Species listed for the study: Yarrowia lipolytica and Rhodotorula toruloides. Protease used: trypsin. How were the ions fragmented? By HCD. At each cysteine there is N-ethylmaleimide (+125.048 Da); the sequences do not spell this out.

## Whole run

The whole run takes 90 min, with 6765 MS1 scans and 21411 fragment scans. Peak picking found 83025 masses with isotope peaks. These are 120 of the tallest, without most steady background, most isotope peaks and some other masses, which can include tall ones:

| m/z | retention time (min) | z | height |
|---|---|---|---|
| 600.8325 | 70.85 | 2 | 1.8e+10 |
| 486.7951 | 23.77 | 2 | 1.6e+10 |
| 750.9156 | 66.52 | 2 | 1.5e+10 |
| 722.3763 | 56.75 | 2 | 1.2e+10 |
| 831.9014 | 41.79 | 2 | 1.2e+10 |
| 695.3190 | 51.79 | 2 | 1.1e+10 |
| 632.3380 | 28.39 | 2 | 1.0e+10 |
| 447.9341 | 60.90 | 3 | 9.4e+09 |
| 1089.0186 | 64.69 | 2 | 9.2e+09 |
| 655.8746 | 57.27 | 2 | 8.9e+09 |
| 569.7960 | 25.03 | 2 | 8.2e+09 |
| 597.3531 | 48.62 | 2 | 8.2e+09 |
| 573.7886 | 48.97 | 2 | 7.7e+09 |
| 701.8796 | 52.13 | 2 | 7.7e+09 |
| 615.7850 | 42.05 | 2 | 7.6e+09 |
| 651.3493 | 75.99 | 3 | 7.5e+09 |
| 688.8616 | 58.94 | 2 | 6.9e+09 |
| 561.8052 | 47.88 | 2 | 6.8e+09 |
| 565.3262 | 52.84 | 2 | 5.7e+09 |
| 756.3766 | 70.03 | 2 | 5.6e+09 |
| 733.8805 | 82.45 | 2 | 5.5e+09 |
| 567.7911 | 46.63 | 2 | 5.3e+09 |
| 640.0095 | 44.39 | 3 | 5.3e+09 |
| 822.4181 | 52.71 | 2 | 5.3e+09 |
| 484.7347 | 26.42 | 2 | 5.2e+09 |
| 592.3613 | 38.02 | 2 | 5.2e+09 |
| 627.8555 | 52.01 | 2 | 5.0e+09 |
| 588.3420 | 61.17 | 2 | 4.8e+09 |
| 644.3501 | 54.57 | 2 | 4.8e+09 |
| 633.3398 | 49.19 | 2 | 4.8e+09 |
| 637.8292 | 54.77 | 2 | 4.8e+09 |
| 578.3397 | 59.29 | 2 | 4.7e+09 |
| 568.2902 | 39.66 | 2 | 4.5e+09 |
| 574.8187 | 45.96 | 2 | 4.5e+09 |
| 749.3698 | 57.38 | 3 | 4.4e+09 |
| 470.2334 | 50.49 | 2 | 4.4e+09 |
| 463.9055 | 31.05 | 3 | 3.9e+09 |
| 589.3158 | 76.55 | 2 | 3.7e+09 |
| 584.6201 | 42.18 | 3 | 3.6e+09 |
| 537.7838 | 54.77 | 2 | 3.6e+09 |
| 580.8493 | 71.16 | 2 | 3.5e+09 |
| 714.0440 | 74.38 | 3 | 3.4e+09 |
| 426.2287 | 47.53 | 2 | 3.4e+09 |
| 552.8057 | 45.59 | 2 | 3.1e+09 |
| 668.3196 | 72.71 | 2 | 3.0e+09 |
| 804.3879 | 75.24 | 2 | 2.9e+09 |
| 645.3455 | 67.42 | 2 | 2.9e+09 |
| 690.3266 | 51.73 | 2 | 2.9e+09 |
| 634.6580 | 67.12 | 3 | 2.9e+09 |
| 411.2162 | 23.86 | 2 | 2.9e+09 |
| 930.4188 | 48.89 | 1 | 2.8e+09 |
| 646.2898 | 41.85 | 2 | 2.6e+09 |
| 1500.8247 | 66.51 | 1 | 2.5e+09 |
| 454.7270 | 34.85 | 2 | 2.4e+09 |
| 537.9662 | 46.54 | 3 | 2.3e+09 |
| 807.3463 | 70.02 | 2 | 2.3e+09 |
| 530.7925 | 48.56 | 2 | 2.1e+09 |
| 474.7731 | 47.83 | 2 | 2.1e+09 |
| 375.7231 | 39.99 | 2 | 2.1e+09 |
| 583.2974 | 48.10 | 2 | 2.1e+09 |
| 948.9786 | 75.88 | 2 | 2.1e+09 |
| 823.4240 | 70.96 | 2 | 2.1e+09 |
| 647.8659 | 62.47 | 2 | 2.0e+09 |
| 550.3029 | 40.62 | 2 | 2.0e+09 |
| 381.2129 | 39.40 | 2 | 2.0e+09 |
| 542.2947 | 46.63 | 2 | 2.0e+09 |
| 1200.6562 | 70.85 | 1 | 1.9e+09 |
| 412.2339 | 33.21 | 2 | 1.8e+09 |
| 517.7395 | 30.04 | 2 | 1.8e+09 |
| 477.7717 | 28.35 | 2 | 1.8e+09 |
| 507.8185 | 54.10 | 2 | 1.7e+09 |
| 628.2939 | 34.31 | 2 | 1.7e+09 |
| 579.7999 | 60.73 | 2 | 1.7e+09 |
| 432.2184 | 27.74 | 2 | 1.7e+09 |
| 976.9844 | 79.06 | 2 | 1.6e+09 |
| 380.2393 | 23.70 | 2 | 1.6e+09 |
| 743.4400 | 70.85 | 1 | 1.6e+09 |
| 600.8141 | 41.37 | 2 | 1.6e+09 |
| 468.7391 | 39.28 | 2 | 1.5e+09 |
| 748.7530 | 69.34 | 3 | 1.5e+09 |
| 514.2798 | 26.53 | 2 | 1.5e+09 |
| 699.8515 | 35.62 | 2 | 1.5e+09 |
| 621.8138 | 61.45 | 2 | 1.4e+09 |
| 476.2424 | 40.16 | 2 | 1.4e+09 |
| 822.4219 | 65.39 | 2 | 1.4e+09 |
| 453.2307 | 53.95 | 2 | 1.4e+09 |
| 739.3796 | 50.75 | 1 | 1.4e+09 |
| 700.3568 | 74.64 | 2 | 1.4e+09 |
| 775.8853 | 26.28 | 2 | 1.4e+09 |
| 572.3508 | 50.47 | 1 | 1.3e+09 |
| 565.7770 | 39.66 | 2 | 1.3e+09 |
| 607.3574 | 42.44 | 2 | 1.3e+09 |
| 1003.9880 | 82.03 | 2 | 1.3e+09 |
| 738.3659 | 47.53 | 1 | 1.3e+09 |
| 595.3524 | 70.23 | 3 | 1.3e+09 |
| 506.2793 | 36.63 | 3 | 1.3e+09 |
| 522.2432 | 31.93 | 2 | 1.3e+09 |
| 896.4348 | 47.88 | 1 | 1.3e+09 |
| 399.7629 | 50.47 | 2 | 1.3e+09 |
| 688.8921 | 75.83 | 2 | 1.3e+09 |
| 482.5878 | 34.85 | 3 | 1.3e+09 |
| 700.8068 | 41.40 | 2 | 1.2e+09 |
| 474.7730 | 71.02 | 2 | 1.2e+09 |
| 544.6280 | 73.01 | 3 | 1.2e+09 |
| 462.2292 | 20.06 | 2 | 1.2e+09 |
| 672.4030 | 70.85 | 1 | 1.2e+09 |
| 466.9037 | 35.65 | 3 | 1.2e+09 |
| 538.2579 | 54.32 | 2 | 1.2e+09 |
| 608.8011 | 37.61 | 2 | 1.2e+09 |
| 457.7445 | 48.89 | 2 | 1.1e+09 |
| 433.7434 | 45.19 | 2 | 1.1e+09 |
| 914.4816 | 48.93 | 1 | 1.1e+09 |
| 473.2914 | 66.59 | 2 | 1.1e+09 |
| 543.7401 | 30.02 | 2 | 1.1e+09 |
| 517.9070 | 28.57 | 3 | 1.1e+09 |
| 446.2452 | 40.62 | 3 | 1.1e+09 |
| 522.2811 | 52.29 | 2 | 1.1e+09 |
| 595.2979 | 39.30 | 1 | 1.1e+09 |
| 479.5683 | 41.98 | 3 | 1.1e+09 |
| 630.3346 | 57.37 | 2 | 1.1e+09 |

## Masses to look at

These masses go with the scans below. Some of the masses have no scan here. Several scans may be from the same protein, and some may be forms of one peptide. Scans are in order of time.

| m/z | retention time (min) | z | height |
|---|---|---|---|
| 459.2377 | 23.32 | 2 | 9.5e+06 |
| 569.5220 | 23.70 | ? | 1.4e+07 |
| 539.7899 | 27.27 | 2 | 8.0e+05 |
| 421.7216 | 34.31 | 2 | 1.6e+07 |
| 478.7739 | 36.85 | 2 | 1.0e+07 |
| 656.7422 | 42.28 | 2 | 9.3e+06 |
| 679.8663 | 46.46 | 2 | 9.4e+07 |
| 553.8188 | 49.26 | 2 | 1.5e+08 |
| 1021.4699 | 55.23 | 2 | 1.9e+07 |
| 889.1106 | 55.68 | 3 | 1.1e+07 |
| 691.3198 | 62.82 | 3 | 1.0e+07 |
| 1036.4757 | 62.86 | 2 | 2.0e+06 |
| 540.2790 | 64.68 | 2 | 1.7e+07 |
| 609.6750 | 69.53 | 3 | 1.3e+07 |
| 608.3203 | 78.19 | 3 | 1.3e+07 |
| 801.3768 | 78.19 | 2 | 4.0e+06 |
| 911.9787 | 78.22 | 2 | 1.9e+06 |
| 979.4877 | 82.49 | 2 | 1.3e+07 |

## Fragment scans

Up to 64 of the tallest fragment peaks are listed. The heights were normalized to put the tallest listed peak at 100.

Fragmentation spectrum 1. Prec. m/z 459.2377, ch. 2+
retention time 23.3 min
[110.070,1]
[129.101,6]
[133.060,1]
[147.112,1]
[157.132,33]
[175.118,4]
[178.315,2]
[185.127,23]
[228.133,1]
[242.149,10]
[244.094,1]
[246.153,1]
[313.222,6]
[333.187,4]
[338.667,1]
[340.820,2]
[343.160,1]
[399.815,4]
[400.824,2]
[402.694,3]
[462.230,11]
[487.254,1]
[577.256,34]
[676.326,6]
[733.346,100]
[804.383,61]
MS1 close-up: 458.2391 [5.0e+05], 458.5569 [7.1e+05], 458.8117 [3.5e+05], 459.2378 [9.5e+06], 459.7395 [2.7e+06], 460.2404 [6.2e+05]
Peptide call: IAGVDESAR
Conf.: 99%
From: U3 small nucleolar RNA-associated protein 14 (AAT19DRAFT_14891, A0A2T0A970)
Identified fragments:
[110.070,1] "unassigned"
[129.101,6] "unassigned"
[133.060,1] "unassigned"
[147.112,1] "unassigned"
[157.132,33] "a2"
[175.118,4] "y1"
[178.315,2] "unassigned"
[185.127,23] "b2"
[228.133,1] "int(AGV)"
[242.149,10] "b3"
[244.094,1] "unassigned"
[246.153,1] "y2"
[313.222,6] "unassigned"
[333.187,4] "y3"
[338.667,1] "y6²⁺"
[340.820,2] "unassigned"
[343.160,1] "int(AGVD)"
[399.815,4] "unassigned"
[400.824,2] "unassigned"
[402.694,3] "y8²⁺"
[462.230,11] "y4"
[487.254,1] "unassigned"
[577.256,34] "y5"
[676.326,6] "y6"
[733.346,100] "y7"
[804.383,61] "y8"

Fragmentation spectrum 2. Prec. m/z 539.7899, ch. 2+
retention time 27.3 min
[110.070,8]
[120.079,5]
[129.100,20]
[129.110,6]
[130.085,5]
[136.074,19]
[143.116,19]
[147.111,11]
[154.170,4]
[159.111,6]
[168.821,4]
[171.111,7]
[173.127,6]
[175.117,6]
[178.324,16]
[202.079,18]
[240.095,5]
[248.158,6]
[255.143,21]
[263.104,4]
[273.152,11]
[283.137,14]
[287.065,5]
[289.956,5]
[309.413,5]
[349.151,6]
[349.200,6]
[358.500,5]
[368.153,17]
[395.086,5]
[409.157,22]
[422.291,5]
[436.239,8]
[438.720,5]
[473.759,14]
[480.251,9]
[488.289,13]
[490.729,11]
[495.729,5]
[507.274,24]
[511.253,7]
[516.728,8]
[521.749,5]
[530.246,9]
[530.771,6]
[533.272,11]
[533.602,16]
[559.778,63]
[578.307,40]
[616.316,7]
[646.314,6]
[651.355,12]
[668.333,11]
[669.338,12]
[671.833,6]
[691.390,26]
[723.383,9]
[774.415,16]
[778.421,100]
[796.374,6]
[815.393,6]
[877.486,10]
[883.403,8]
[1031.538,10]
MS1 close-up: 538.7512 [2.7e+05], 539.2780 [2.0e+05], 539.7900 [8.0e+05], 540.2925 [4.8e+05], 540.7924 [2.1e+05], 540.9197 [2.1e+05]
Peptide call: GGSVSLAASTTK
Conf.: 99%
From: BY PROTMAP: gi|647402613|emb|CDR48846.1| RHTO0S20e02652g1_1 [Rhodosporidium toruloides] (FGENESH: predicted gene_15.110, A0A0K3CPR0)
Identified fragments:
[110.070,8] "unassigned"
[120.079,5] "unassigned"
[129.100,20] "y1-H2O"
[129.110,6] "unassigned"
[130.085,5] "y1-NH3"
[136.074,19] "unassigned"
[143.116,19] "unassigned"
[147.111,11] "y1"
[154.170,4] "unassigned"
[159.111,6] "unassigned"
[168.821,4] "unassigned"
[171.111,7] "unassigned"
[173.127,6] "unassigned"
[175.117,6] "unassigned"
[178.324,16] "unassigned"
[202.079,18] "b3"
[240.095,5] "unassigned"
[248.158,6] "y2"
[255.143,21] "unassigned"
[263.104,4] "unassigned"
[273.152,11] "unassigned"
[283.137,14] "b4-H2O"
[287.065,5] "unassigned"
[289.956,5] "unassigned"
[309.413,5] "unassigned"
[349.151,6] "unassigned"
[349.200,6] "y3"
[358.500,5] "unassigned"
[368.153,17] "unassigned"
[395.086,5] "unassigned"
[409.157,22] "unassigned"
[422.291,5] "unassigned"
[436.239,8] "y4"
[438.720,5] "unassigned"
[473.759,14] "y10-H2O²⁺"
[480.251,9] "unassigned"
[488.289,13] "unassigned"
[490.729,11] "unassigned"
[495.729,5] "unassigned"
[507.274,24] "y5"
[511.253,7] "unassigned"
[516.728,8] "unassigned"
[521.749,5] "unassigned"
[530.246,9] "unassigned"
[530.771,6] "parent-H2O²⁺"
[533.272,11] "unassigned"
[533.602,16] "unassigned"
[559.778,63] "unassigned"
[578.307,40] "y6"
[616.316,7] "unassigned"
[646.314,6] "unassigned"
[651.355,12] "unassigned"
[668.333,11] "unassigned"
[669.338,12] "unassigned"
[671.833,6] "unassigned"
[691.390,26] "y7"
[723.383,9] "unassigned"
[774.415,16] "unassigned"
[778.421,100] "y8"
[796.374,6] "unassigned"
[815.393,6] "unassigned"
[877.486,10] "y9"
[883.403,8] "unassigned"
[1031.538,10] "unassigned"

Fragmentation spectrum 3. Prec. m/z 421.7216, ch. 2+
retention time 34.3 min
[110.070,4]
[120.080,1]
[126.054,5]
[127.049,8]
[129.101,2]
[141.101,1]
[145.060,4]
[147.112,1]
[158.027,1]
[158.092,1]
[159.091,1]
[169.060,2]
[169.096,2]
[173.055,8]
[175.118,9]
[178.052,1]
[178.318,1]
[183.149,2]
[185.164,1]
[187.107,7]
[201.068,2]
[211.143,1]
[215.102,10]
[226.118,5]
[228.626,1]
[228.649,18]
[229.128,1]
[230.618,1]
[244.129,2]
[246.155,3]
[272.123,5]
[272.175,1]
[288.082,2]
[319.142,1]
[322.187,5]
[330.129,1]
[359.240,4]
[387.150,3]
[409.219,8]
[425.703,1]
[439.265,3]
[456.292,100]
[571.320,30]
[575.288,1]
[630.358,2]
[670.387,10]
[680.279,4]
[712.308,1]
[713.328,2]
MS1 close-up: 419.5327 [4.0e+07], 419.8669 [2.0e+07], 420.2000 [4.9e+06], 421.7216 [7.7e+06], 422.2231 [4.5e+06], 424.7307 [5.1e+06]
Peptide call: GDVDPLAR
Conf.: 99%
From: U3 small nucleolar RNA-associated protein 14 (AAT19DRAFT_14891, A0A2T0A970)
Identified fragments:
[110.070,4] "unassigned"
[120.080,1] "unassigned"
[126.054,5] "unassigned"
[127.049,8] "unassigned"
[129.101,2] "unassigned"
[141.101,1] "unassigned"
[145.060,4] "a2"
[147.112,1] "unassigned"
[158.027,1] "unassigned"
[158.092,1] "y1-NH3"
[159.091,1] "unassigned"
[169.060,2] "unassigned"
[169.096,2] "unassigned"
[173.055,8] "b2"
[175.118,9] "y1"
[178.052,1] "unassigned"
[178.318,1] "unassigned"
[183.149,2] "int(PL-CO)"
[185.164,1] "unassigned"
[187.107,7] "int(DV-CO)"
[201.068,2] "unassigned"
[211.143,1] "int(PL)"
[215.102,10] "int(DV)"
[226.118,5] "unassigned"
[228.626,1] "unassigned"
[228.649,18] "y4²⁺"
[229.128,1] "y2-NH3"
[230.618,1] "unassigned"
[244.129,2] "a3"
[246.155,3] "y2"
[272.123,5] "b3"
[272.175,1] "unassigned"
[288.082,2] "unassigned"
[319.142,1] "unassigned"
[322.187,5] "unassigned"
[330.129,1] "int(DVD)"
[359.240,4] "y3"
[387.150,3] "b4"
[409.219,8] "unassigned"
[425.703,1] "unassigned"
[439.265,3] "y4-NH3"
[456.292,100] "y4"
[571.320,30] "y5"
[575.288,1] "unassigned"
[630.358,2] "unassigned"
[670.387,10] "y6"
[680.279,4] "unassigned"
[712.308,1] "unassigned"
[713.328,2] "unassigned"

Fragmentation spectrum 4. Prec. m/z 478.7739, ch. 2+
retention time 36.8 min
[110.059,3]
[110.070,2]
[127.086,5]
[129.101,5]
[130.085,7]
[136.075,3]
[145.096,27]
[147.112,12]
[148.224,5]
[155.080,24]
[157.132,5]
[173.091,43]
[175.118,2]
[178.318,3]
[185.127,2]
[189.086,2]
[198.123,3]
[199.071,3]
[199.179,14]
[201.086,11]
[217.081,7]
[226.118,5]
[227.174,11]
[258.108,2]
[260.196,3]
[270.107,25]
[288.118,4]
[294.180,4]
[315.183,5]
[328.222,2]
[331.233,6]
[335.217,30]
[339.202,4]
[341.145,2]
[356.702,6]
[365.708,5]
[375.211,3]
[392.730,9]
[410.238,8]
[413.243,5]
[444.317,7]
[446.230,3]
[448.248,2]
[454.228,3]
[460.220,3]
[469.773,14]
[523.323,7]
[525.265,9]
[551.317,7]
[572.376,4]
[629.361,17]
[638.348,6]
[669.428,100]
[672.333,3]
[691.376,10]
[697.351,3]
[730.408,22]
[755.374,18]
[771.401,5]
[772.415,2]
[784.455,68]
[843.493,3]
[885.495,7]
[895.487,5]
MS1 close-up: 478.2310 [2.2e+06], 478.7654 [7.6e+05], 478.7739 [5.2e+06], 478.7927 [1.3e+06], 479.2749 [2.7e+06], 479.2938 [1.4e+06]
Peptide call: ATDPQLAIK
Conf.: 99%
From: BY PROTMAP: gi|647402613|emb|CDR48846.1| RHTO0S20e02652g1_1 [Rhodosporidium toruloides] (FGENESH: predicted gene_15.110, A0A0K3CPR0)
Identified fragments:
[110.059,3] "unassigned"
[110.070,2] "unassigned"
[127.086,5] "unassigned"
[129.101,5] "y1-H2O"
[130.085,7] "y1-NH3"
[136.075,3] "unassigned"
[145.096,27] "a2"
[147.112,12] "y1"
[148.224,5] "unassigned"
[155.080,24] "b2-H2O"
[157.132,5] "int(LA-CO)"
[173.091,43] "b2"
[175.118,2] "unassigned"
[178.318,3] "unassigned"
[185.127,2] "int(LA)"
[189.086,2] "int(TD-CO)"
[198.123,3] "int(PQ-CO)"
[199.071,3] "int(TD-H2O)"
[199.179,14] "unassigned"
[201.086,11] "unassigned"
[217.081,7] "int(TD)"
[226.118,5] "int(PQ)"
[227.174,11] "unassigned"
[258.108,2] "unassigned"
[260.196,3] "y2"
[270.107,25] "b3-H2O"
[288.118,4] "b3"
[294.180,4] "unassigned"
[315.183,5] "unassigned"
[328.222,2] "unassigned"
[331.233,6] "y3"
[335.217,30] "y6²⁺"
[339.202,4] "int(PQL)"
[341.145,2] "int(DPQ)"
[356.702,6] "unassigned"
[365.708,5] "unassigned"
[375.211,3] "unassigned"
[392.730,9] "y7²⁺"
[410.238,8] "int(PQLA)"
[413.243,5] "unassigned"
[444.317,7] "y4"
[446.230,3] "unassigned"
[448.248,2] "unassigned"
[454.228,3] "int(DPQL)"
[460.220,3] "unassigned"
[469.773,14] "unassigned"
[523.323,7] "int(PQLAI)"
[525.265,9] "unassigned"
[551.317,7] "unassigned"
[572.376,4] "y5"
[629.361,17] "unassigned"
[638.348,6] "unassigned"
[669.428,100] "y6"
[672.333,3] "unassigned"
[691.376,10] "unassigned"
[697.351,3] "b7"
[730.408,22] "unassigned"
[755.374,18] "unassigned"
[771.401,5] "unassigned"
[772.415,2] "unassigned"
[784.455,68] "y7"
[843.493,3] "unassigned"
[885.495,7] "y8"
[895.487,5] "unassigned"

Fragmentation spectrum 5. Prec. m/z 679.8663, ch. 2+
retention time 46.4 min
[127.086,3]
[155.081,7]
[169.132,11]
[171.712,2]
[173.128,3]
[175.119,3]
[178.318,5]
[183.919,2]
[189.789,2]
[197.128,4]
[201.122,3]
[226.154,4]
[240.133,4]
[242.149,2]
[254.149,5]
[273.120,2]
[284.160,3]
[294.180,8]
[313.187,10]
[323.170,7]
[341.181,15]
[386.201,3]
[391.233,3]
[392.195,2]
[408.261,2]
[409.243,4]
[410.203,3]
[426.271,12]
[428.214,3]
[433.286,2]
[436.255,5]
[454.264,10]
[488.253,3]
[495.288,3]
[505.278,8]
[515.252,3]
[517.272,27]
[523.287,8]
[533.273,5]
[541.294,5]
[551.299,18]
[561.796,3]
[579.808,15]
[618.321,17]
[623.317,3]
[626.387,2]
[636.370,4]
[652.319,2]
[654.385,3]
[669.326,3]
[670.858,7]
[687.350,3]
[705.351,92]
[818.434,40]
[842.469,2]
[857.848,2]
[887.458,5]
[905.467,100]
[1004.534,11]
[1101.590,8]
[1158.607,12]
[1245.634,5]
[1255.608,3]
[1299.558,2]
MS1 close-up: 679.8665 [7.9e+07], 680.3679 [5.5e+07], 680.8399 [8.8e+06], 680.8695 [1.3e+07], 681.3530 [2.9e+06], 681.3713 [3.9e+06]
Peptide call: LSGPVSISTPSASR
Conf.: 99%
From: U3 small nucleolar RNA-associated protein 14 (AAT19DRAFT_14891, A0A2T0A970)
Identified fragments:
[127.086,3] "int(GP-CO)"
[155.081,7] "int(GP)"
[169.132,11] "int(PV-CO)"
[171.712,2] "unassigned"
[173.128,3] "a2"
[175.119,3] "y1"
[178.318,5] "unassigned"
[183.919,2] "unassigned"
[189.789,2] "unassigned"
[197.128,4] "int(PV)"
[201.122,3] "b2"
[226.154,4] "unassigned"
[240.133,4] "b3-H2O"
[242.149,2] "unassigned"
[254.149,5] "int(GPV)"
[273.120,2] "unassigned"
[284.160,3] "int(PVS)"
[294.180,8] "unassigned"
[313.187,10] "unassigned"
[323.170,7] "unassigned"
[341.181,15] "int(SGPV)"
[386.201,3] "unassigned"
[391.233,3] "unassigned"
[392.195,2] "unassigned"
[408.261,2] "unassigned"
[409.243,4] "unassigned"
[410.203,3] "unassigned"
[426.271,12] "a5"
[428.214,3] "unassigned"
[433.286,2] "unassigned"
[436.255,5] "b5-H2O"
[454.264,10] "b5"
[488.253,3] "unassigned"
[495.288,3] "unassigned"
[505.278,8] "unassigned"
[515.252,3] "unassigned"
[517.272,27] "y5"
[523.287,8] "b6-H2O"
[533.273,5] "unassigned"
[541.294,5] "b6"
[551.299,18] "y11²⁺"
[561.796,3] "unassigned"
[579.808,15] "y12²⁺"
[618.321,17] "y6"
[623.317,3] "y13²⁺"
[626.387,2] "a7"
[636.370,4] "b7-H2O"
[652.319,2] "unassigned"
[654.385,3] "b7"
[669.326,3] "unassigned"
[670.858,7] "parent-H2O²⁺"
[687.350,3] "y7-H2O"
[705.351,92] "y7"
[818.434,40] "y8"
[842.469,2] "b9"
[857.848,2] "unassigned"
[887.458,5] "y9-H2O"
[905.467,100] "y9"
[1004.534,11] "y10"
[1101.590,8] "y11"
[1158.607,12] "y12"
[1245.634,5] "y13"
[1255.608,3] "unassigned"
[1299.558,2] "unassigned"

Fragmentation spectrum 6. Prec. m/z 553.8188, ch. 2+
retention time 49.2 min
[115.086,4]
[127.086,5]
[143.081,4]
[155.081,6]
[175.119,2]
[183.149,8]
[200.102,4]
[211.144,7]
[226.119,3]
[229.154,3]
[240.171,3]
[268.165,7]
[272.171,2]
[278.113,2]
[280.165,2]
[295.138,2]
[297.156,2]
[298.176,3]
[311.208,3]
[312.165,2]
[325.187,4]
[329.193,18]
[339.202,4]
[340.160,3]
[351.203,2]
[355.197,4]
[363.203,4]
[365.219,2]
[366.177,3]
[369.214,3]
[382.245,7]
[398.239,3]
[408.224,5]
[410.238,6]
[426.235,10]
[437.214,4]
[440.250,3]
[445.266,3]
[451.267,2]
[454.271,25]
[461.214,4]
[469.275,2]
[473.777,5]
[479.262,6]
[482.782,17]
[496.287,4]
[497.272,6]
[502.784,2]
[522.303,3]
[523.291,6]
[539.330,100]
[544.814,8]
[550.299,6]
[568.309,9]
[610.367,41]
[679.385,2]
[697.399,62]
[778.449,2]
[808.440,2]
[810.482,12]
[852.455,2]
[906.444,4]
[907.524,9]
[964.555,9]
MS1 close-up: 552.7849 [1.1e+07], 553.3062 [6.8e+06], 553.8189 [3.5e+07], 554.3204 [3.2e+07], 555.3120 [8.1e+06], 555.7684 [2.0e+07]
Peptide call: AAGPLSAPLPGR
Conf.: 99%
From: U3 small nucleolar RNA-associated protein 14 (AAT19DRAFT_14891, A0A2T0A970)
Identified fragments:
[115.086,4] "a2"
[127.086,5] "int(GP-CO)"
[143.081,4] "b2"
[155.081,6] "int(GP)"
[175.119,2] "y1"
[183.149,8] "int(PL-CO)"
[200.102,4] "b3"
[211.144,7] "int(PL)"
[226.119,3] "int(AGP)"
[229.154,3] "unassigned"
[240.171,3] "unassigned"
[268.165,7] "int(GPL)"
[272.171,2] "unassigned"
[278.113,2] "unassigned"
[280.165,2] "int(PLS-H2O)"
[295.138,2] "unassigned"
[297.156,2] "b4"
[298.176,3] "int(PLS)"
[311.208,3] "unassigned"
[312.165,2] "y3-NH3"
[325.187,4] "unassigned"
[329.193,18] "y3"
[339.202,4] "int(AGPL)"
[340.160,3] "unassigned"
[351.203,2] "unassigned"
[355.197,4] "int(GPLS)"
[363.203,4] "unassigned"
[365.219,2] "int(PLPG)"
[366.177,3] "unassigned"
[369.214,3] "int(PLSA)"
[382.245,7] "a5"
[398.239,3] "unassigned"
[408.224,5] "unassigned"
[410.238,6] "b5"
[426.235,10] "unassigned"
[437.214,4] "unassigned"
[440.250,3] "unassigned"
[445.266,3] "y9-H2O²⁺"
[451.267,2] "unassigned"
[454.271,25] "y9²⁺"
[461.214,4] "unassigned"
[469.275,2] "a6"
[473.777,5] "y10-H2O²⁺"
[479.262,6] "b6-H2O"
[482.782,17] "y10²⁺"
[496.287,4] "unassigned"
[497.272,6] "b6"
[502.784,2] "unassigned"
[522.303,3] "y5-NH3"
[523.291,6] "unassigned"
[539.330,100] "y5"
[544.814,8] "parent-H2O²⁺"
[550.299,6] "b7-H2O"
[568.309,9] "b7"
[610.367,41] "y6"
[679.385,2] "y7-H2O"
[697.399,62] "y7"
[778.449,2] "b9"
[808.440,2] "unassigned"
[810.482,12] "y8"
[852.455,2] "unassigned"
[906.444,4] "unassigned"
[907.524,9] "unassigned"
[964.555,9] "y10"

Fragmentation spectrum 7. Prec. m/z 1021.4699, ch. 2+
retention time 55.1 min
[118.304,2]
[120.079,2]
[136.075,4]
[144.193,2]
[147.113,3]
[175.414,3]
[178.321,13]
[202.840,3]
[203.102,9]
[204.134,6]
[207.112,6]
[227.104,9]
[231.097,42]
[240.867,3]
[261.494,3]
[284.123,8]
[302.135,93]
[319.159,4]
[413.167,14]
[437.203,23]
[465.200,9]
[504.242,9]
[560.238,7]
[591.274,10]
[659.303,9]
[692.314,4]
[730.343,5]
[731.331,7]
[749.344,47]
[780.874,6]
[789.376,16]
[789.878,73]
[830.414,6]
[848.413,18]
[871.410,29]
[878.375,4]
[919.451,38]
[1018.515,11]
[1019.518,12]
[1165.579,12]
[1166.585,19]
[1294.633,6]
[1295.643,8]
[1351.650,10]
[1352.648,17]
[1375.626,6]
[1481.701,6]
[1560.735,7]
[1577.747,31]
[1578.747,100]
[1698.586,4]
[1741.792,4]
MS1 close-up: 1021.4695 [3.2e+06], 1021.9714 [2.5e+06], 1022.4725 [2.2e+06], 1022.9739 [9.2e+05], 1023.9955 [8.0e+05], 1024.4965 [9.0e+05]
Peptide call: TEAYPEGEFVAVGTSGGADGK
Conf.: 99%
From: U3 small nucleolar RNA-associated protein 14 (AAT19DRAFT_14891, A0A2T0A970)
Identified fragments:
[118.304,2] "unassigned"
[120.079,2] "immonium F"
[136.075,4] "immonium Y"
[144.193,2] "unassigned"
[147.113,3] "y1"
[175.414,3] "unassigned"
[178.321,13] "unassigned"
[202.840,3] "unassigned"
[203.102,9] "a2"
[204.134,6] "y2"
[207.112,6] "unassigned"
[227.104,9] "int(PE)"
[231.097,42] "b2"
[240.867,3] "unassigned"
[261.494,3] "unassigned"
[284.123,8] "b3-H2O"
[302.135,93] "b3"
[319.159,4] "y3"
[413.167,14] "int(PEGE)"
[437.203,23] "a4"
[465.200,9] "b4"
[504.242,9] "y6"
[560.238,7] "int(PEGEF)"
[591.274,10] "y7"
[659.303,9] "int(PEGEFV)"
[692.314,4] "y8"
[730.343,5] "unassigned"
[731.331,7] "y9-H2O"
[749.344,47] "y9"
[780.874,6] "unassigned"
[789.376,16] "y17²⁺"
[789.878,73] "unassigned"
[830.414,6] "unassigned"
[848.413,18] "y10"
[871.410,29] "unassigned"
[878.375,4] "unassigned"
[919.451,38] "y11"
[1018.515,11] "y12"
[1019.518,12] "y12 iso1"
[1165.579,12] "y13"
[1166.585,19] "unassigned"
[1294.633,6] "y14"
[1295.643,8] "y14 iso1"
[1351.650,10] "y15"
[1352.648,17] "y15 iso1"
[1375.626,6] "unassigned"
[1481.701,6] "unassigned"
[1560.735,7] "y17-NH3"
[1577.747,31] "y17"
[1578.747,100] "unassigned"
[1698.586,4] "unassigned"
[1741.792,4] "unassigned"

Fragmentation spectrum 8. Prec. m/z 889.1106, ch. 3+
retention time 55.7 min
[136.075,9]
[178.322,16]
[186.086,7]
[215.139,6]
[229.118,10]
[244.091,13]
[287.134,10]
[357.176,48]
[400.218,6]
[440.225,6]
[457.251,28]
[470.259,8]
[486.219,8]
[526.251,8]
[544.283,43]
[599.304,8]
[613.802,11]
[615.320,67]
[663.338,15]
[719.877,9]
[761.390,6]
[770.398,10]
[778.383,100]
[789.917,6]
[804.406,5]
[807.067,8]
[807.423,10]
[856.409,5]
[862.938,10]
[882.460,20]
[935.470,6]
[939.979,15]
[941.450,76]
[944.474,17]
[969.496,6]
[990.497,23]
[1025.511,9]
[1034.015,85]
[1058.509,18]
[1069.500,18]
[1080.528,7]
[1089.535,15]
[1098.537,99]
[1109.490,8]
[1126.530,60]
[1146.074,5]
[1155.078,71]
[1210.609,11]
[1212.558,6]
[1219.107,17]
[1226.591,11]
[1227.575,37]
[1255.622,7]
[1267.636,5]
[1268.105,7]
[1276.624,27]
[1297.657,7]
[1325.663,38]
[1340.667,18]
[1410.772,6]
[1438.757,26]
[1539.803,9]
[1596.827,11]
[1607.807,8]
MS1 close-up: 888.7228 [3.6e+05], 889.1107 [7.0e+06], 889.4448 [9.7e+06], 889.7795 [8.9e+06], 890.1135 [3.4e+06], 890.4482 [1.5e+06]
Peptide call: IDQLESTDRPAVLTGQYYASPNAR
Conf.: 99%
From: BY PROTMAP: gi|472588397|gb|EMS25869.1| AP-3 complex subunit mu-1 [Rhodosporidium toruloides NP11] gi|647396189|emb|CDR38212.1| RHTO0S03e05930g1_1 [Rhodosporidium toruloides] (FGENESH: predicted gene_1.623, A0A0K3C810)
Identified fragments:
[136.075,9] "immonium Y"
[178.322,16] "unassigned"
[186.086,7] "int(GQ)"
[215.139,6] "int(LT)"
[229.118,10] "b2"
[244.091,13] "int(DQ)"
[287.134,10] "int(TGQ)"
[357.176,48] "b3"
[400.218,6] "int(LTGQ)"
[440.225,6] "y4-NH3"
[457.251,28] "y4"
[470.259,8] "b4"
[486.219,8] "int(DQLE)"
[526.251,8] "y9-H2O²⁺"
[544.283,43] "y5"
[599.304,8] "b5"
[613.802,11] "b11²⁺"
[615.320,67] "y6"
[663.338,15] "b12²⁺"
[719.877,9] "b13²⁺"
[761.390,6] "b14-H2O²⁺"
[770.398,10] "b14²⁺"
[778.383,100] "y7"
[789.917,6] "b15-H2O²⁺"
[804.406,5] "y15²⁺"
[807.067,8] "unassigned"
[807.423,10] "unassigned"
[856.409,5] "unassigned"
[862.938,10] "b16²⁺"
[882.460,20] "y16²⁺"
[935.470,6] "b17-H2O²⁺"
[939.979,15] "y17²⁺"
[941.450,76] "y8"
[944.474,17] "b17²⁺"
[969.496,6] "unassigned"
[990.497,23] "y18²⁺"
[1025.511,9] "y19-NH3²⁺"
[1034.015,85] "y19²⁺"
[1058.509,18] "b9"
[1069.500,18] "y9"
[1080.528,7] "unassigned"
[1089.535,15] "y20-H2O²⁺"
[1098.537,99] "y20²⁺"
[1109.490,8] "y10-NH3"
[1126.530,60] "y10"
[1146.074,5] "y21-H2O²⁺"
[1155.078,71] "y21²⁺"
[1210.609,11] "unassigned"
[1212.558,6] "unassigned"
[1219.107,17] "y22²⁺"
[1226.591,11] "b11"
[1227.575,37] "y11"
[1255.622,7] "unassigned"
[1267.636,5] "unassigned"
[1268.105,7] "y23-NH3²⁺"
[1276.624,27] "y23²⁺"
[1297.657,7] "unassigned"
[1325.663,38] "b12"
[1340.667,18] "y12"
[1410.772,6] "unassigned"
[1438.757,26] "b13"
[1539.803,9] "b14"
[1596.827,11] "b15"
[1607.807,8] "y15"

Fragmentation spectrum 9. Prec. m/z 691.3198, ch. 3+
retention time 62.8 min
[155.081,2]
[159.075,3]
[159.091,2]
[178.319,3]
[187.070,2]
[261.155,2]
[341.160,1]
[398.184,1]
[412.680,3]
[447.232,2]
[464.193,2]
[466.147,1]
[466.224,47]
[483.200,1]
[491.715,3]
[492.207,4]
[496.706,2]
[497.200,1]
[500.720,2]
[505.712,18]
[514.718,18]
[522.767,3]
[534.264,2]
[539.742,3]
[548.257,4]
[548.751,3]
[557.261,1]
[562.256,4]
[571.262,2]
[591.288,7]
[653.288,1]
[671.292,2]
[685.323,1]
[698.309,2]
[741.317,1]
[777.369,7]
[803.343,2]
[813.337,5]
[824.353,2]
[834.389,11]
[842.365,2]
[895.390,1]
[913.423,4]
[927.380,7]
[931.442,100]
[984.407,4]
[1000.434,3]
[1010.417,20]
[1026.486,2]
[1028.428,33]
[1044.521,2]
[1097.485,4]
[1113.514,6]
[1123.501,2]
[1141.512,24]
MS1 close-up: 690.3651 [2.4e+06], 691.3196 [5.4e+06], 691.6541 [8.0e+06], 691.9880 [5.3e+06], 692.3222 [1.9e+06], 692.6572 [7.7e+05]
Peptide call: DAPREEDNTLPGWGSWGGK
Conf.: 99%
From: U3 small nucleolar RNA-associated protein 14 (AAT19DRAFT_14891, A0A2T0A970)
Identified fragments:
[155.081,2] "int(PG)"
[159.075,3] "a2"
[159.091,2] "immonium W"
[178.319,3] "unassigned"
[187.070,2] "b2"
[261.155,2] "y3"
[341.160,1] "int(PGW)"
[398.184,1] "int(PGWG)"
[412.680,3] "unassigned"
[447.232,2] "y4"
[464.193,2] "b8²⁺"
[466.147,1] "unassigned"
[466.224,47] "y9²⁺"
[483.200,1] "unassigned"
[491.715,3] "unassigned"
[492.207,4] "unassigned"
[496.706,2] "unassigned"
[497.200,1] "unassigned"
[500.720,2] "unassigned"
[505.712,18] "b9-H2O²⁺"
[514.718,18] "b9²⁺"
[522.767,3] "y10²⁺"
[534.264,2] "y5"
[539.742,3] "unassigned"
[548.257,4] "unassigned"
[548.751,3] "unassigned"
[557.261,1] "unassigned"
[562.256,4] "b10-H2O²⁺"
[571.262,2] "b10²⁺"
[591.288,7] "y6"
[653.288,1] "unassigned"
[671.292,2] "int(PGWGSW)"
[685.323,1] "parent-H2O³⁺"
[698.309,2] "b6"
[741.317,1] "int(PREEDN)"
[777.369,7] "y7"
[803.343,2] "unassigned"
[813.337,5] "b7"
[824.353,2] "unassigned"
[834.389,11] "y8"
[842.365,2] "unassigned"
[895.390,1] "unassigned"
[913.423,4] "y9-H2O"
[927.380,7] "b8"
[931.442,100] "y9"
[984.407,4] "unassigned"
[1000.434,3] "a9"
[1010.417,20] "b9-H2O"
[1026.486,2] "unassigned"
[1028.428,33] "b9"
[1044.521,2] "y10"
[1097.485,4] "unassigned"
[1113.514,6] "a10"
[1123.501,2] "b10-H2O"
[1141.512,24] "b10"

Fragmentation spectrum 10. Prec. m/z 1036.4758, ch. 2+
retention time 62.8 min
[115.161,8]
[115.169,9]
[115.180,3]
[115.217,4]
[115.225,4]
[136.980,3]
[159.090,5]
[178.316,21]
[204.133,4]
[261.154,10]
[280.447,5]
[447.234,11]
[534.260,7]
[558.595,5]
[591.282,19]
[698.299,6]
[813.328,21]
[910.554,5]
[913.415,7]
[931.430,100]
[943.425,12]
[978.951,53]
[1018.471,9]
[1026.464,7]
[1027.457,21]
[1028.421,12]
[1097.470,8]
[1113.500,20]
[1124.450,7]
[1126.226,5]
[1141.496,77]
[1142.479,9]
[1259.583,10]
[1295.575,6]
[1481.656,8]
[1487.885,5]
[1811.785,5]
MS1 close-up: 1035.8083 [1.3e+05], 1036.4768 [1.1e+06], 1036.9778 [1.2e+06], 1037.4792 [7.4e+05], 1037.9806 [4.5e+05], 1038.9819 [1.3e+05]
The same neutral mass as scan 9, at another charge and at about the same time. Recurring here: scan 9's b7, b9, b10, y3, y4, y5, y6 and y9.
Peptide call: DAPREEDNTLPGWGSWGGK
Conf.: 99%
From: U3 small nucleolar RNA-associated protein 14 (AAT19DRAFT_14891, A0A2T0A970)
Identified fragments:
[115.161,8] "unassigned"
[115.169,9] "unassigned"
[115.180,3] "unassigned"
[115.217,4] "unassigned"
[115.225,4] "unassigned"
[136.980,3] "unassigned"
[159.090,5] "immonium W"
[178.316,21] "unassigned"
[204.133,4] "y2"
[261.154,10] "y3"
[280.447,5] "unassigned"
[447.234,11] "y4"
[534.260,7] "y5"
[558.595,5] "unassigned"
[591.282,19] "y6"
[698.299,6] "b6"
[813.328,21] "b7"
[910.554,5] "unassigned"
[913.415,7] "y9-H2O"
[931.430,100] "y9"
[943.425,12] "y17²⁺"
[978.951,53] "y18²⁺"
[1018.471,9] "unassigned"
[1026.464,7] "unassigned"
[1027.457,21] "parent-H2O²⁺"
[1028.421,12] "b9"
[1097.470,8] "unassigned"
[1113.500,20] "a10"
[1124.450,7] "unassigned"
[1126.226,5] "unassigned"
[1141.496,77] "b10"
[1142.479,9] "unassigned"
[1259.583,10] "y12"
[1295.575,6] "b12"
[1481.656,8] "b13"
[1487.885,5] "unassigned"
[1811.785,5] "b16"

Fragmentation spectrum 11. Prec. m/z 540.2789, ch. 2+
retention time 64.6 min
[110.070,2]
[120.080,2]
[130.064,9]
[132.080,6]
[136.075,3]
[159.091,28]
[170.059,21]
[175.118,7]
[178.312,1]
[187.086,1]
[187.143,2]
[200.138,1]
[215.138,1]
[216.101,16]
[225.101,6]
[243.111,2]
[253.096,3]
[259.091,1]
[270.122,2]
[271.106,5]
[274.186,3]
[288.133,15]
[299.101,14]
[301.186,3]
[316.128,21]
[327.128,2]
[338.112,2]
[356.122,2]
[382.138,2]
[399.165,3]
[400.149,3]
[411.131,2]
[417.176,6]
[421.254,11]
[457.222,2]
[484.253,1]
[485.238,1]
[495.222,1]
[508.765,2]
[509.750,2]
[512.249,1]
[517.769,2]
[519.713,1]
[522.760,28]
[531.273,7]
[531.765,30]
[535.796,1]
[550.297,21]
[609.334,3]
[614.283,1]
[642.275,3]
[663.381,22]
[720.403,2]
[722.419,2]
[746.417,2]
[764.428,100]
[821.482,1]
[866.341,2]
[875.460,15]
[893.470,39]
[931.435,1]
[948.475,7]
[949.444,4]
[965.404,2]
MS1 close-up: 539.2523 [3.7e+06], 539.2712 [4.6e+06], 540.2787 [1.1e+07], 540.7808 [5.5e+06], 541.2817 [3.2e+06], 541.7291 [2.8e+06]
Peptide call: WETIEFVR
Conf.: 99%
From: RHTO0S11e04874g1_1 (RHTO0S_11e04874g, A0A061BD38)
Identified fragments:
[110.070,2] "unassigned"
[120.080,2] "immonium F"
[130.064,9] "unassigned"
[132.080,6] "unassigned"
[136.075,3] "unassigned"
[159.091,28] "immonium W"
[170.059,21] "unassigned"
[175.118,7] "y1"
[178.312,1] "unassigned"
[187.086,1] "unassigned"
[187.143,2] "int(TI-CO)"
[200.138,1] "unassigned"
[215.138,1] "int(TI)"
[216.101,16] "unassigned"
[225.101,6] "unassigned"
[243.111,2] "unassigned"
[253.096,3] "unassigned"
[259.091,1] "unassigned"
[270.122,2] "unassigned"
[271.106,5] "unassigned"
[274.186,3] "y2"
[288.133,15] "a2"
[299.101,14] "unassigned"
[301.186,3] "unassigned"
[316.128,21] "b2"
[327.128,2] "unassigned"
[338.112,2] "unassigned"
[356.122,2] "unassigned"
[382.138,2] "unassigned"
[399.165,3] "b3-H2O"
[400.149,3] "unassigned"
[411.131,2] "unassigned"
[417.176,6] "b3"
[421.254,11] "y3"
[457.222,2] "unassigned"
[484.253,1] "unassigned"
[485.238,1] "unassigned"
[495.222,1] "unassigned"
[508.765,2] "unassigned"
[509.750,2] "unassigned"
[512.249,1] "b4-H2O"
[517.769,2] "unassigned"
[519.713,1] "unassigned"
[522.760,28] "unassigned"
[531.273,7] "parent-H2O²⁺"
[531.765,30] "parent-NH3²⁺"
[535.796,1] "unassigned"
[550.297,21] "y4"
[609.334,3] "unassigned"
[614.283,1] "unassigned"
[642.275,3] "unassigned"
[663.381,22] "y5"
[720.403,2] "unassigned"
[722.419,2] "unassigned"
[746.417,2] "y6-H2O"
[764.428,100] "y6"
[821.482,1] "unassigned"
[866.341,2] "unassigned"
[875.460,15] "y7-H2O"
[893.470,39] "y7"
[931.435,1] "unassigned"
[948.475,7] "unassigned"
[949.444,4] "unassigned"
[965.404,2] "unassigned"

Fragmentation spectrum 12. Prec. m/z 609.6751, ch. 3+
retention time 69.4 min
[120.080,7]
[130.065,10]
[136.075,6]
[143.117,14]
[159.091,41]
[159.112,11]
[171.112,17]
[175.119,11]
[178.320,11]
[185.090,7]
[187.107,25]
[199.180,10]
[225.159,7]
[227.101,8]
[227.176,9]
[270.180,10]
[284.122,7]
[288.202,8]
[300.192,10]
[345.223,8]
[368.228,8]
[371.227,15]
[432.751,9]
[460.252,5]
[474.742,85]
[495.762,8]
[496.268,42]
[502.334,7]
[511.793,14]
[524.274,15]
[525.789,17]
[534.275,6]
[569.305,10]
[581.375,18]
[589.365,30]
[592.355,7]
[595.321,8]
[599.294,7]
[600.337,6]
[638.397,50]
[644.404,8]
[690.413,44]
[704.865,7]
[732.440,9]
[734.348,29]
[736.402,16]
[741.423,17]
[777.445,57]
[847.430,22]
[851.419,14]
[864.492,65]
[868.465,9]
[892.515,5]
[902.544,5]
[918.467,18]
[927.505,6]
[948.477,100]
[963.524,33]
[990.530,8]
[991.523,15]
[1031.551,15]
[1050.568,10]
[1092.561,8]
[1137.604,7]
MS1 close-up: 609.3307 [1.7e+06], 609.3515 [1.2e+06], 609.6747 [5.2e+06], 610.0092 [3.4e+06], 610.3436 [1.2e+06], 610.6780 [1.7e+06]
Peptide call: LRTPLGPEWSTSTILR
Conf.: 99%
From: U3 small nucleolar RNA-associated protein 14 (AAT19DRAFT_14891, A0A2T0A970)
Identified fragments:
[120.080,7] "unassigned"
[130.065,10] "unassigned"
[136.075,6] "unassigned"
[143.117,14] "unassigned"
[159.091,41] "immonium W"
[159.112,11] "unassigned"
[171.112,17] "unassigned"
[175.119,11] "y1"
[178.320,11] "unassigned"
[185.090,7] "unassigned"
[187.107,25] "unassigned"
[199.180,10] "unassigned"
[225.159,7] "unassigned"
[227.101,8] "unassigned"
[227.176,9] "unassigned"
[270.180,10] "unassigned"
[284.122,7] "int(GPE)"
[288.202,8] "y2"
[300.192,10] "unassigned"
[345.223,8] "unassigned"
[368.228,8] "b7²⁺"
[371.227,15] "unassigned"
[432.751,9] "b8²⁺"
[460.252,5] "unassigned"
[474.742,85] "unassigned"
[495.762,8] "unassigned"
[496.268,42] "unassigned"
[502.334,7] "y4"
[511.793,14] "unassigned"
[524.274,15] "unassigned"
[525.789,17] "b9²⁺"
[534.275,6] "unassigned"
[569.305,10] "b10²⁺"
[581.375,18] "b5"
[589.365,30] "y5"
[592.355,7] "unassigned"
[595.321,8] "unassigned"
[599.294,7] "unassigned"
[600.337,6] "unassigned"
[638.397,50] "b6"
[644.404,8] "unassigned"
[690.413,44] "y6"
[704.865,7] "b13-H2O²⁺"
[732.440,9] "unassigned"
[734.348,29] "unassigned"
[736.402,16] "unassigned"
[741.423,17] "unassigned"
[777.445,57] "y7"
[847.430,22] "unassigned"
[851.419,14] "unassigned"
[864.492,65] "b8"
[868.465,9] "unassigned"
[892.515,5] "unassigned"
[902.544,5] "unassigned"
[918.467,18] "unassigned"
[927.505,6] "unassigned"
[948.477,100] "unassigned"
[963.524,33] "y8"
[990.530,8] "unassigned"
[991.523,15] "unassigned"
[1031.551,15] "unassigned"
[1050.568,10] "b9"
[1092.561,8] "y9"
[1137.604,7] "b10"

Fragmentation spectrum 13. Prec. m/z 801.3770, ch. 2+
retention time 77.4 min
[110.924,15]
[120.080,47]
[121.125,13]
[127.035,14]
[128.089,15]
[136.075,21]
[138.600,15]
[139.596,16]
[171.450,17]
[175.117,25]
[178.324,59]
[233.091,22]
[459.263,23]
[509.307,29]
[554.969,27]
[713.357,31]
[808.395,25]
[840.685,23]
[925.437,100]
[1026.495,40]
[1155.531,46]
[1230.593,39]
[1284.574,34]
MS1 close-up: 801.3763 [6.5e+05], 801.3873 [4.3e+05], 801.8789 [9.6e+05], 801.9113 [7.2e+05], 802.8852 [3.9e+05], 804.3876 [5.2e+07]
Peptide call: LGFEETPDYDFLR
Conf.: 99%
From: non-specific serine/threonine protein kinase (FGENESH: predicted gene_7.315, A0A0K3CEC0)
Identified fragments:
[110.924,15] "unassigned"
[120.080,47] "immonium F"
[121.125,13] "unassigned"
[127.035,14] "unassigned"
[128.089,15] "unassigned"
[136.075,21] "immonium Y"
[138.600,15] "unassigned"
[139.596,16] "unassigned"
[171.450,17] "unassigned"
[175.117,25] "y1"
[178.324,59] "unassigned"
[233.091,22] "unassigned"
[459.263,23] "unassigned"
[509.307,29] "unassigned"
[554.969,27] "unassigned"
[713.357,31] "y5"
[808.395,25] "unassigned"
[840.685,23] "unassigned"
[925.437,100] "y7"
[1026.495,40] "y8"
[1155.531,46] "y9"
[1230.593,39] "unassigned"
[1284.574,34] "y10"

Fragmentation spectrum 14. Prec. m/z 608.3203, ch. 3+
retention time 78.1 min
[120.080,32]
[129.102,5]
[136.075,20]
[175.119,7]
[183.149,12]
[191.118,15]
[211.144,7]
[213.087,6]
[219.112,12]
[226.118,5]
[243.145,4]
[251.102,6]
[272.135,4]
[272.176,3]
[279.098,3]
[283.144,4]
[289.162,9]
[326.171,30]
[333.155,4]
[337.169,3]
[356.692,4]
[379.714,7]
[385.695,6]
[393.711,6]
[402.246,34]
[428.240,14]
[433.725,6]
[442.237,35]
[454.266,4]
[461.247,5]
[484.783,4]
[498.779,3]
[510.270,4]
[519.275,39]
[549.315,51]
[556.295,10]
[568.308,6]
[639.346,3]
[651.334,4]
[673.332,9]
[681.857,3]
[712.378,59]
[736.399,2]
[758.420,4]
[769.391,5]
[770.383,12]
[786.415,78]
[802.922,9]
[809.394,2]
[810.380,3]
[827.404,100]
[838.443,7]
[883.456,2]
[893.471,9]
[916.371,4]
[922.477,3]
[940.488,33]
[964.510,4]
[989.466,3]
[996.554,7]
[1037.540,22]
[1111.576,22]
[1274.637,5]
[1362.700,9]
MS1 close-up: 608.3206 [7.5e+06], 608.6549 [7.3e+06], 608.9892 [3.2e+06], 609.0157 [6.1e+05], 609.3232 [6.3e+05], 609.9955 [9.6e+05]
Peptide call: FANKPDLPLDYFINR
Conf.: 99%
From: RHTO0S11e04874g1_1 (RHTO0S_11e04874g, A0A061BD38)
Identified fragments:
[120.080,32] "immonium F"
[129.102,5] "unassigned"
[136.075,20] "immonium Y"
[175.119,7] "y1"
[183.149,12] "int(LP-CO)"
[191.118,15] "a2"
[211.144,7] "int(LP)"
[213.087,6] "int(PD)"
[219.112,12] "b2"
[226.118,5] "unassigned"
[243.145,4] "int(NK)"
[251.102,6] "int(DY-CO)"
[272.135,4] "y2-NH3"
[272.176,3] "unassigned"
[279.098,3] "int(DY)"
[283.144,4] "unassigned"
[289.162,9] "y2"
[326.171,30] "int(PDL)"
[333.155,4] "b3"
[337.169,3] "b6²⁺"
[356.692,4] "y5²⁺"
[379.714,7] "unassigned"
[385.695,6] "unassigned"
[393.711,6] "b7²⁺"
[402.246,34] "y3"
[428.240,14] "unassigned"
[433.725,6] "b8-NH3²⁺"
[442.237,35] "b8²⁺"
[454.266,4] "int(KPDL)"
[461.247,5] "b4"
[484.783,4] "unassigned"
[498.779,3] "b9²⁺"
[510.270,4] "y8-H2O²⁺"
[519.275,39] "y8²⁺"
[549.315,51] "y4"
[556.295,10] "b10²⁺"
[568.308,6] "unassigned"
[639.346,3] "unassigned"
[651.334,4] "int(PDLPLD)"
[673.332,9] "b6"
[681.857,3] "y11²⁺"
[712.378,59] "y5"
[736.399,2] "unassigned"
[758.420,4] "a7"
[769.391,5] "b7-NH3"
[770.383,12] "unassigned"
[786.415,78] "b7"
[802.922,9] "y13²⁺"
[809.394,2] "y6-H2O"
[810.380,3] "y6-NH3"
[827.404,100] "y6"
[838.443,7] "y14²⁺"
[883.456,2] "unassigned"
[893.471,9] "unassigned"
[916.371,4] "unassigned"
[922.477,3] "y7-H2O"
[940.488,33] "y7"
[964.510,4] "unassigned"
[989.466,3] "unassigned"
[996.554,7] "b9"
[1037.540,22] "y8"
[1111.576,22] "b10"
[1274.637,5] "b11"
[1362.700,9] "y11"

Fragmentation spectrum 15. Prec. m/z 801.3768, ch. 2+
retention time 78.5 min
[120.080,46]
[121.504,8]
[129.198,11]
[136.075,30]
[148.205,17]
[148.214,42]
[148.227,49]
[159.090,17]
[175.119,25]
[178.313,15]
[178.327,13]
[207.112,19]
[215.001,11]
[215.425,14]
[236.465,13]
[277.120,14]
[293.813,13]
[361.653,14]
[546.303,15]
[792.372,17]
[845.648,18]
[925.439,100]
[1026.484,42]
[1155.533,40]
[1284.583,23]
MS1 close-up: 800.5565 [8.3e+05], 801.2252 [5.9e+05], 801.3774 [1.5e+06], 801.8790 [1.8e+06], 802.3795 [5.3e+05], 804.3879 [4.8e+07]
The same precursor as scan 13. Recurring here: that scan's y1, y7, y8, y9 and y10.
Peptide call: LGFEETPDYDFLR
Conf.: 90%
From: non-specific serine/threonine protein kinase (FGENESH: predicted gene_7.315, A0A0K3CEC0)
Identified fragments:
[120.080,46] "immonium F"
[121.504,8] "unassigned"
[129.198,11] "unassigned"
[136.075,30] "immonium Y"
[148.205,17] "unassigned"
[148.214,42] "unassigned"
[148.227,49] "unassigned"
[159.090,17] "unassigned"
[175.119,25] "y1"
[178.313,15] "unassigned"
[178.327,13] "unassigned"
[207.112,19] "unassigned"
[215.001,11] "unassigned"
[215.425,14] "unassigned"
[236.465,13] "unassigned"
[277.120,14] "int(FE)"
[293.813,13] "unassigned"
[361.653,14] "unassigned"
[546.303,15] "unassigned"
[792.372,17] "parent-H2O²⁺"
[845.648,18] "unassigned"
[925.439,100] "y7"
[1026.484,42] "y8"
[1155.533,40] "y9"
[1284.583,23] "y10"

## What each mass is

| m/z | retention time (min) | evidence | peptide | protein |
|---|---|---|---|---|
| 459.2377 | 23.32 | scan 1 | IAGVDESAR | U3 small nucleolar RNA-associated protein 14 (A0A2T0A970) |
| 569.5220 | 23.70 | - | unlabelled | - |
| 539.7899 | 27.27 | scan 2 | GGSVSLAASTTK | BY PROTMAP: gi|647402613|emb|CDR48846.1| RHTO0S20e02652g1_1 [Rhodosporidium toruloides] (A0A0K3CPR0) |
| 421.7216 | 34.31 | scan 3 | GDVDPLAR | U3 small nucleolar RNA-associated protein 14 (A0A2T0A970) |
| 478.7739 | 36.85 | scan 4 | ATDPQLAIK | BY PROTMAP: gi|647402613|emb|CDR48846.1| RHTO0S20e02652g1_1 [Rhodosporidium toruloides] (A0A0K3CPR0) |
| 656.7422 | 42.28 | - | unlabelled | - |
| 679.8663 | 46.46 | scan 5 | LSGPVSISTPSASR | U3 small nucleolar RNA-associated protein 14 (A0A2T0A970) |
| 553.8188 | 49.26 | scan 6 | AAGPLSAPLPGR | U3 small nucleolar RNA-associated protein 14 (A0A2T0A970) |
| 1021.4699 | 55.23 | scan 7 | TEAYPEGEFVAVGTSGGADGK | U3 small nucleolar RNA-associated protein 14 (A0A2T0A970) |
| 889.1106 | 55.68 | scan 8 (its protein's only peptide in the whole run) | IDQLESTDRPAVLTGQYYASPNAR | BY PROTMAP: gi|472588397|gb|EMS25869.1| AP-3 complex subunit mu-1 [Rhodosporidium toruloides NP11] gi|647396189|emb|CDR38212.1| RHTO0S03e05930g1_1 [Rhodosporidium toruloides] (A0A0K3C810) (rests on one peptide) |
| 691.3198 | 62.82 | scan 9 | DAPREEDNTLPGWGSWGGK | U3 small nucleolar RNA-associated protein 14 (A0A2T0A970) |
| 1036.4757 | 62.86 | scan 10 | DAPREEDNTLPGWGSWGGK | U3 small nucleolar RNA-associated protein 14 (A0A2T0A970) |
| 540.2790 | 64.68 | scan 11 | WETIEFVR | RHTO0S11e04874g1_1 (A0A061BD38) |
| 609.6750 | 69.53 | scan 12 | LRTPLGPEWSTSTILR | U3 small nucleolar RNA-associated protein 14 (A0A2T0A970) |
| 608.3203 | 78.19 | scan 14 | FANKPDLPLDYFINR | RHTO0S11e04874g1_1 (A0A061BD38) |
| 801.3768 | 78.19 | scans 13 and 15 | LGFEETPDYDFLR | non-specific serine/threonine protein kinase (A0A0K3CEC0) |
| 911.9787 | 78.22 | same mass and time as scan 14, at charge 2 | FANKPDLPLDYFINR | RHTO0S11e04874g1_1 (A0A061BD38) |
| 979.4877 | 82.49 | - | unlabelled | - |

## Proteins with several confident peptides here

- Scans 1, 3, 5, 6, 7, 9, 10 and 12: 7 peptides of U3 small nucleolar RNA-associated protein 14 (AAT19DRAFT_14891, A0A2T0A970). These scans cover residues 68-75, 306-326, 374-385, 777-790, 966-984, 999-1007 and 1047-1062 of its 1084 residues.
- Scans 2 and 4: 2 peptides of BY PROTMAP: gi|647402613|emb|CDR48846.1| RHTO0S20e02652g1_1 [Rhodosporidium toruloides] (FGENESH: predicted gene_15.110, A0A0K3CPR0). These scans cover residues 125-136 and 215-223 of its 276 residues.
- Scans 11 and 14: 2 peptides of RHTO0S11e04874g1_1 (RHTO0S_11e04874g, A0A061BD38). These scans cover residues 19-33 and 57-64 of its 114 residues.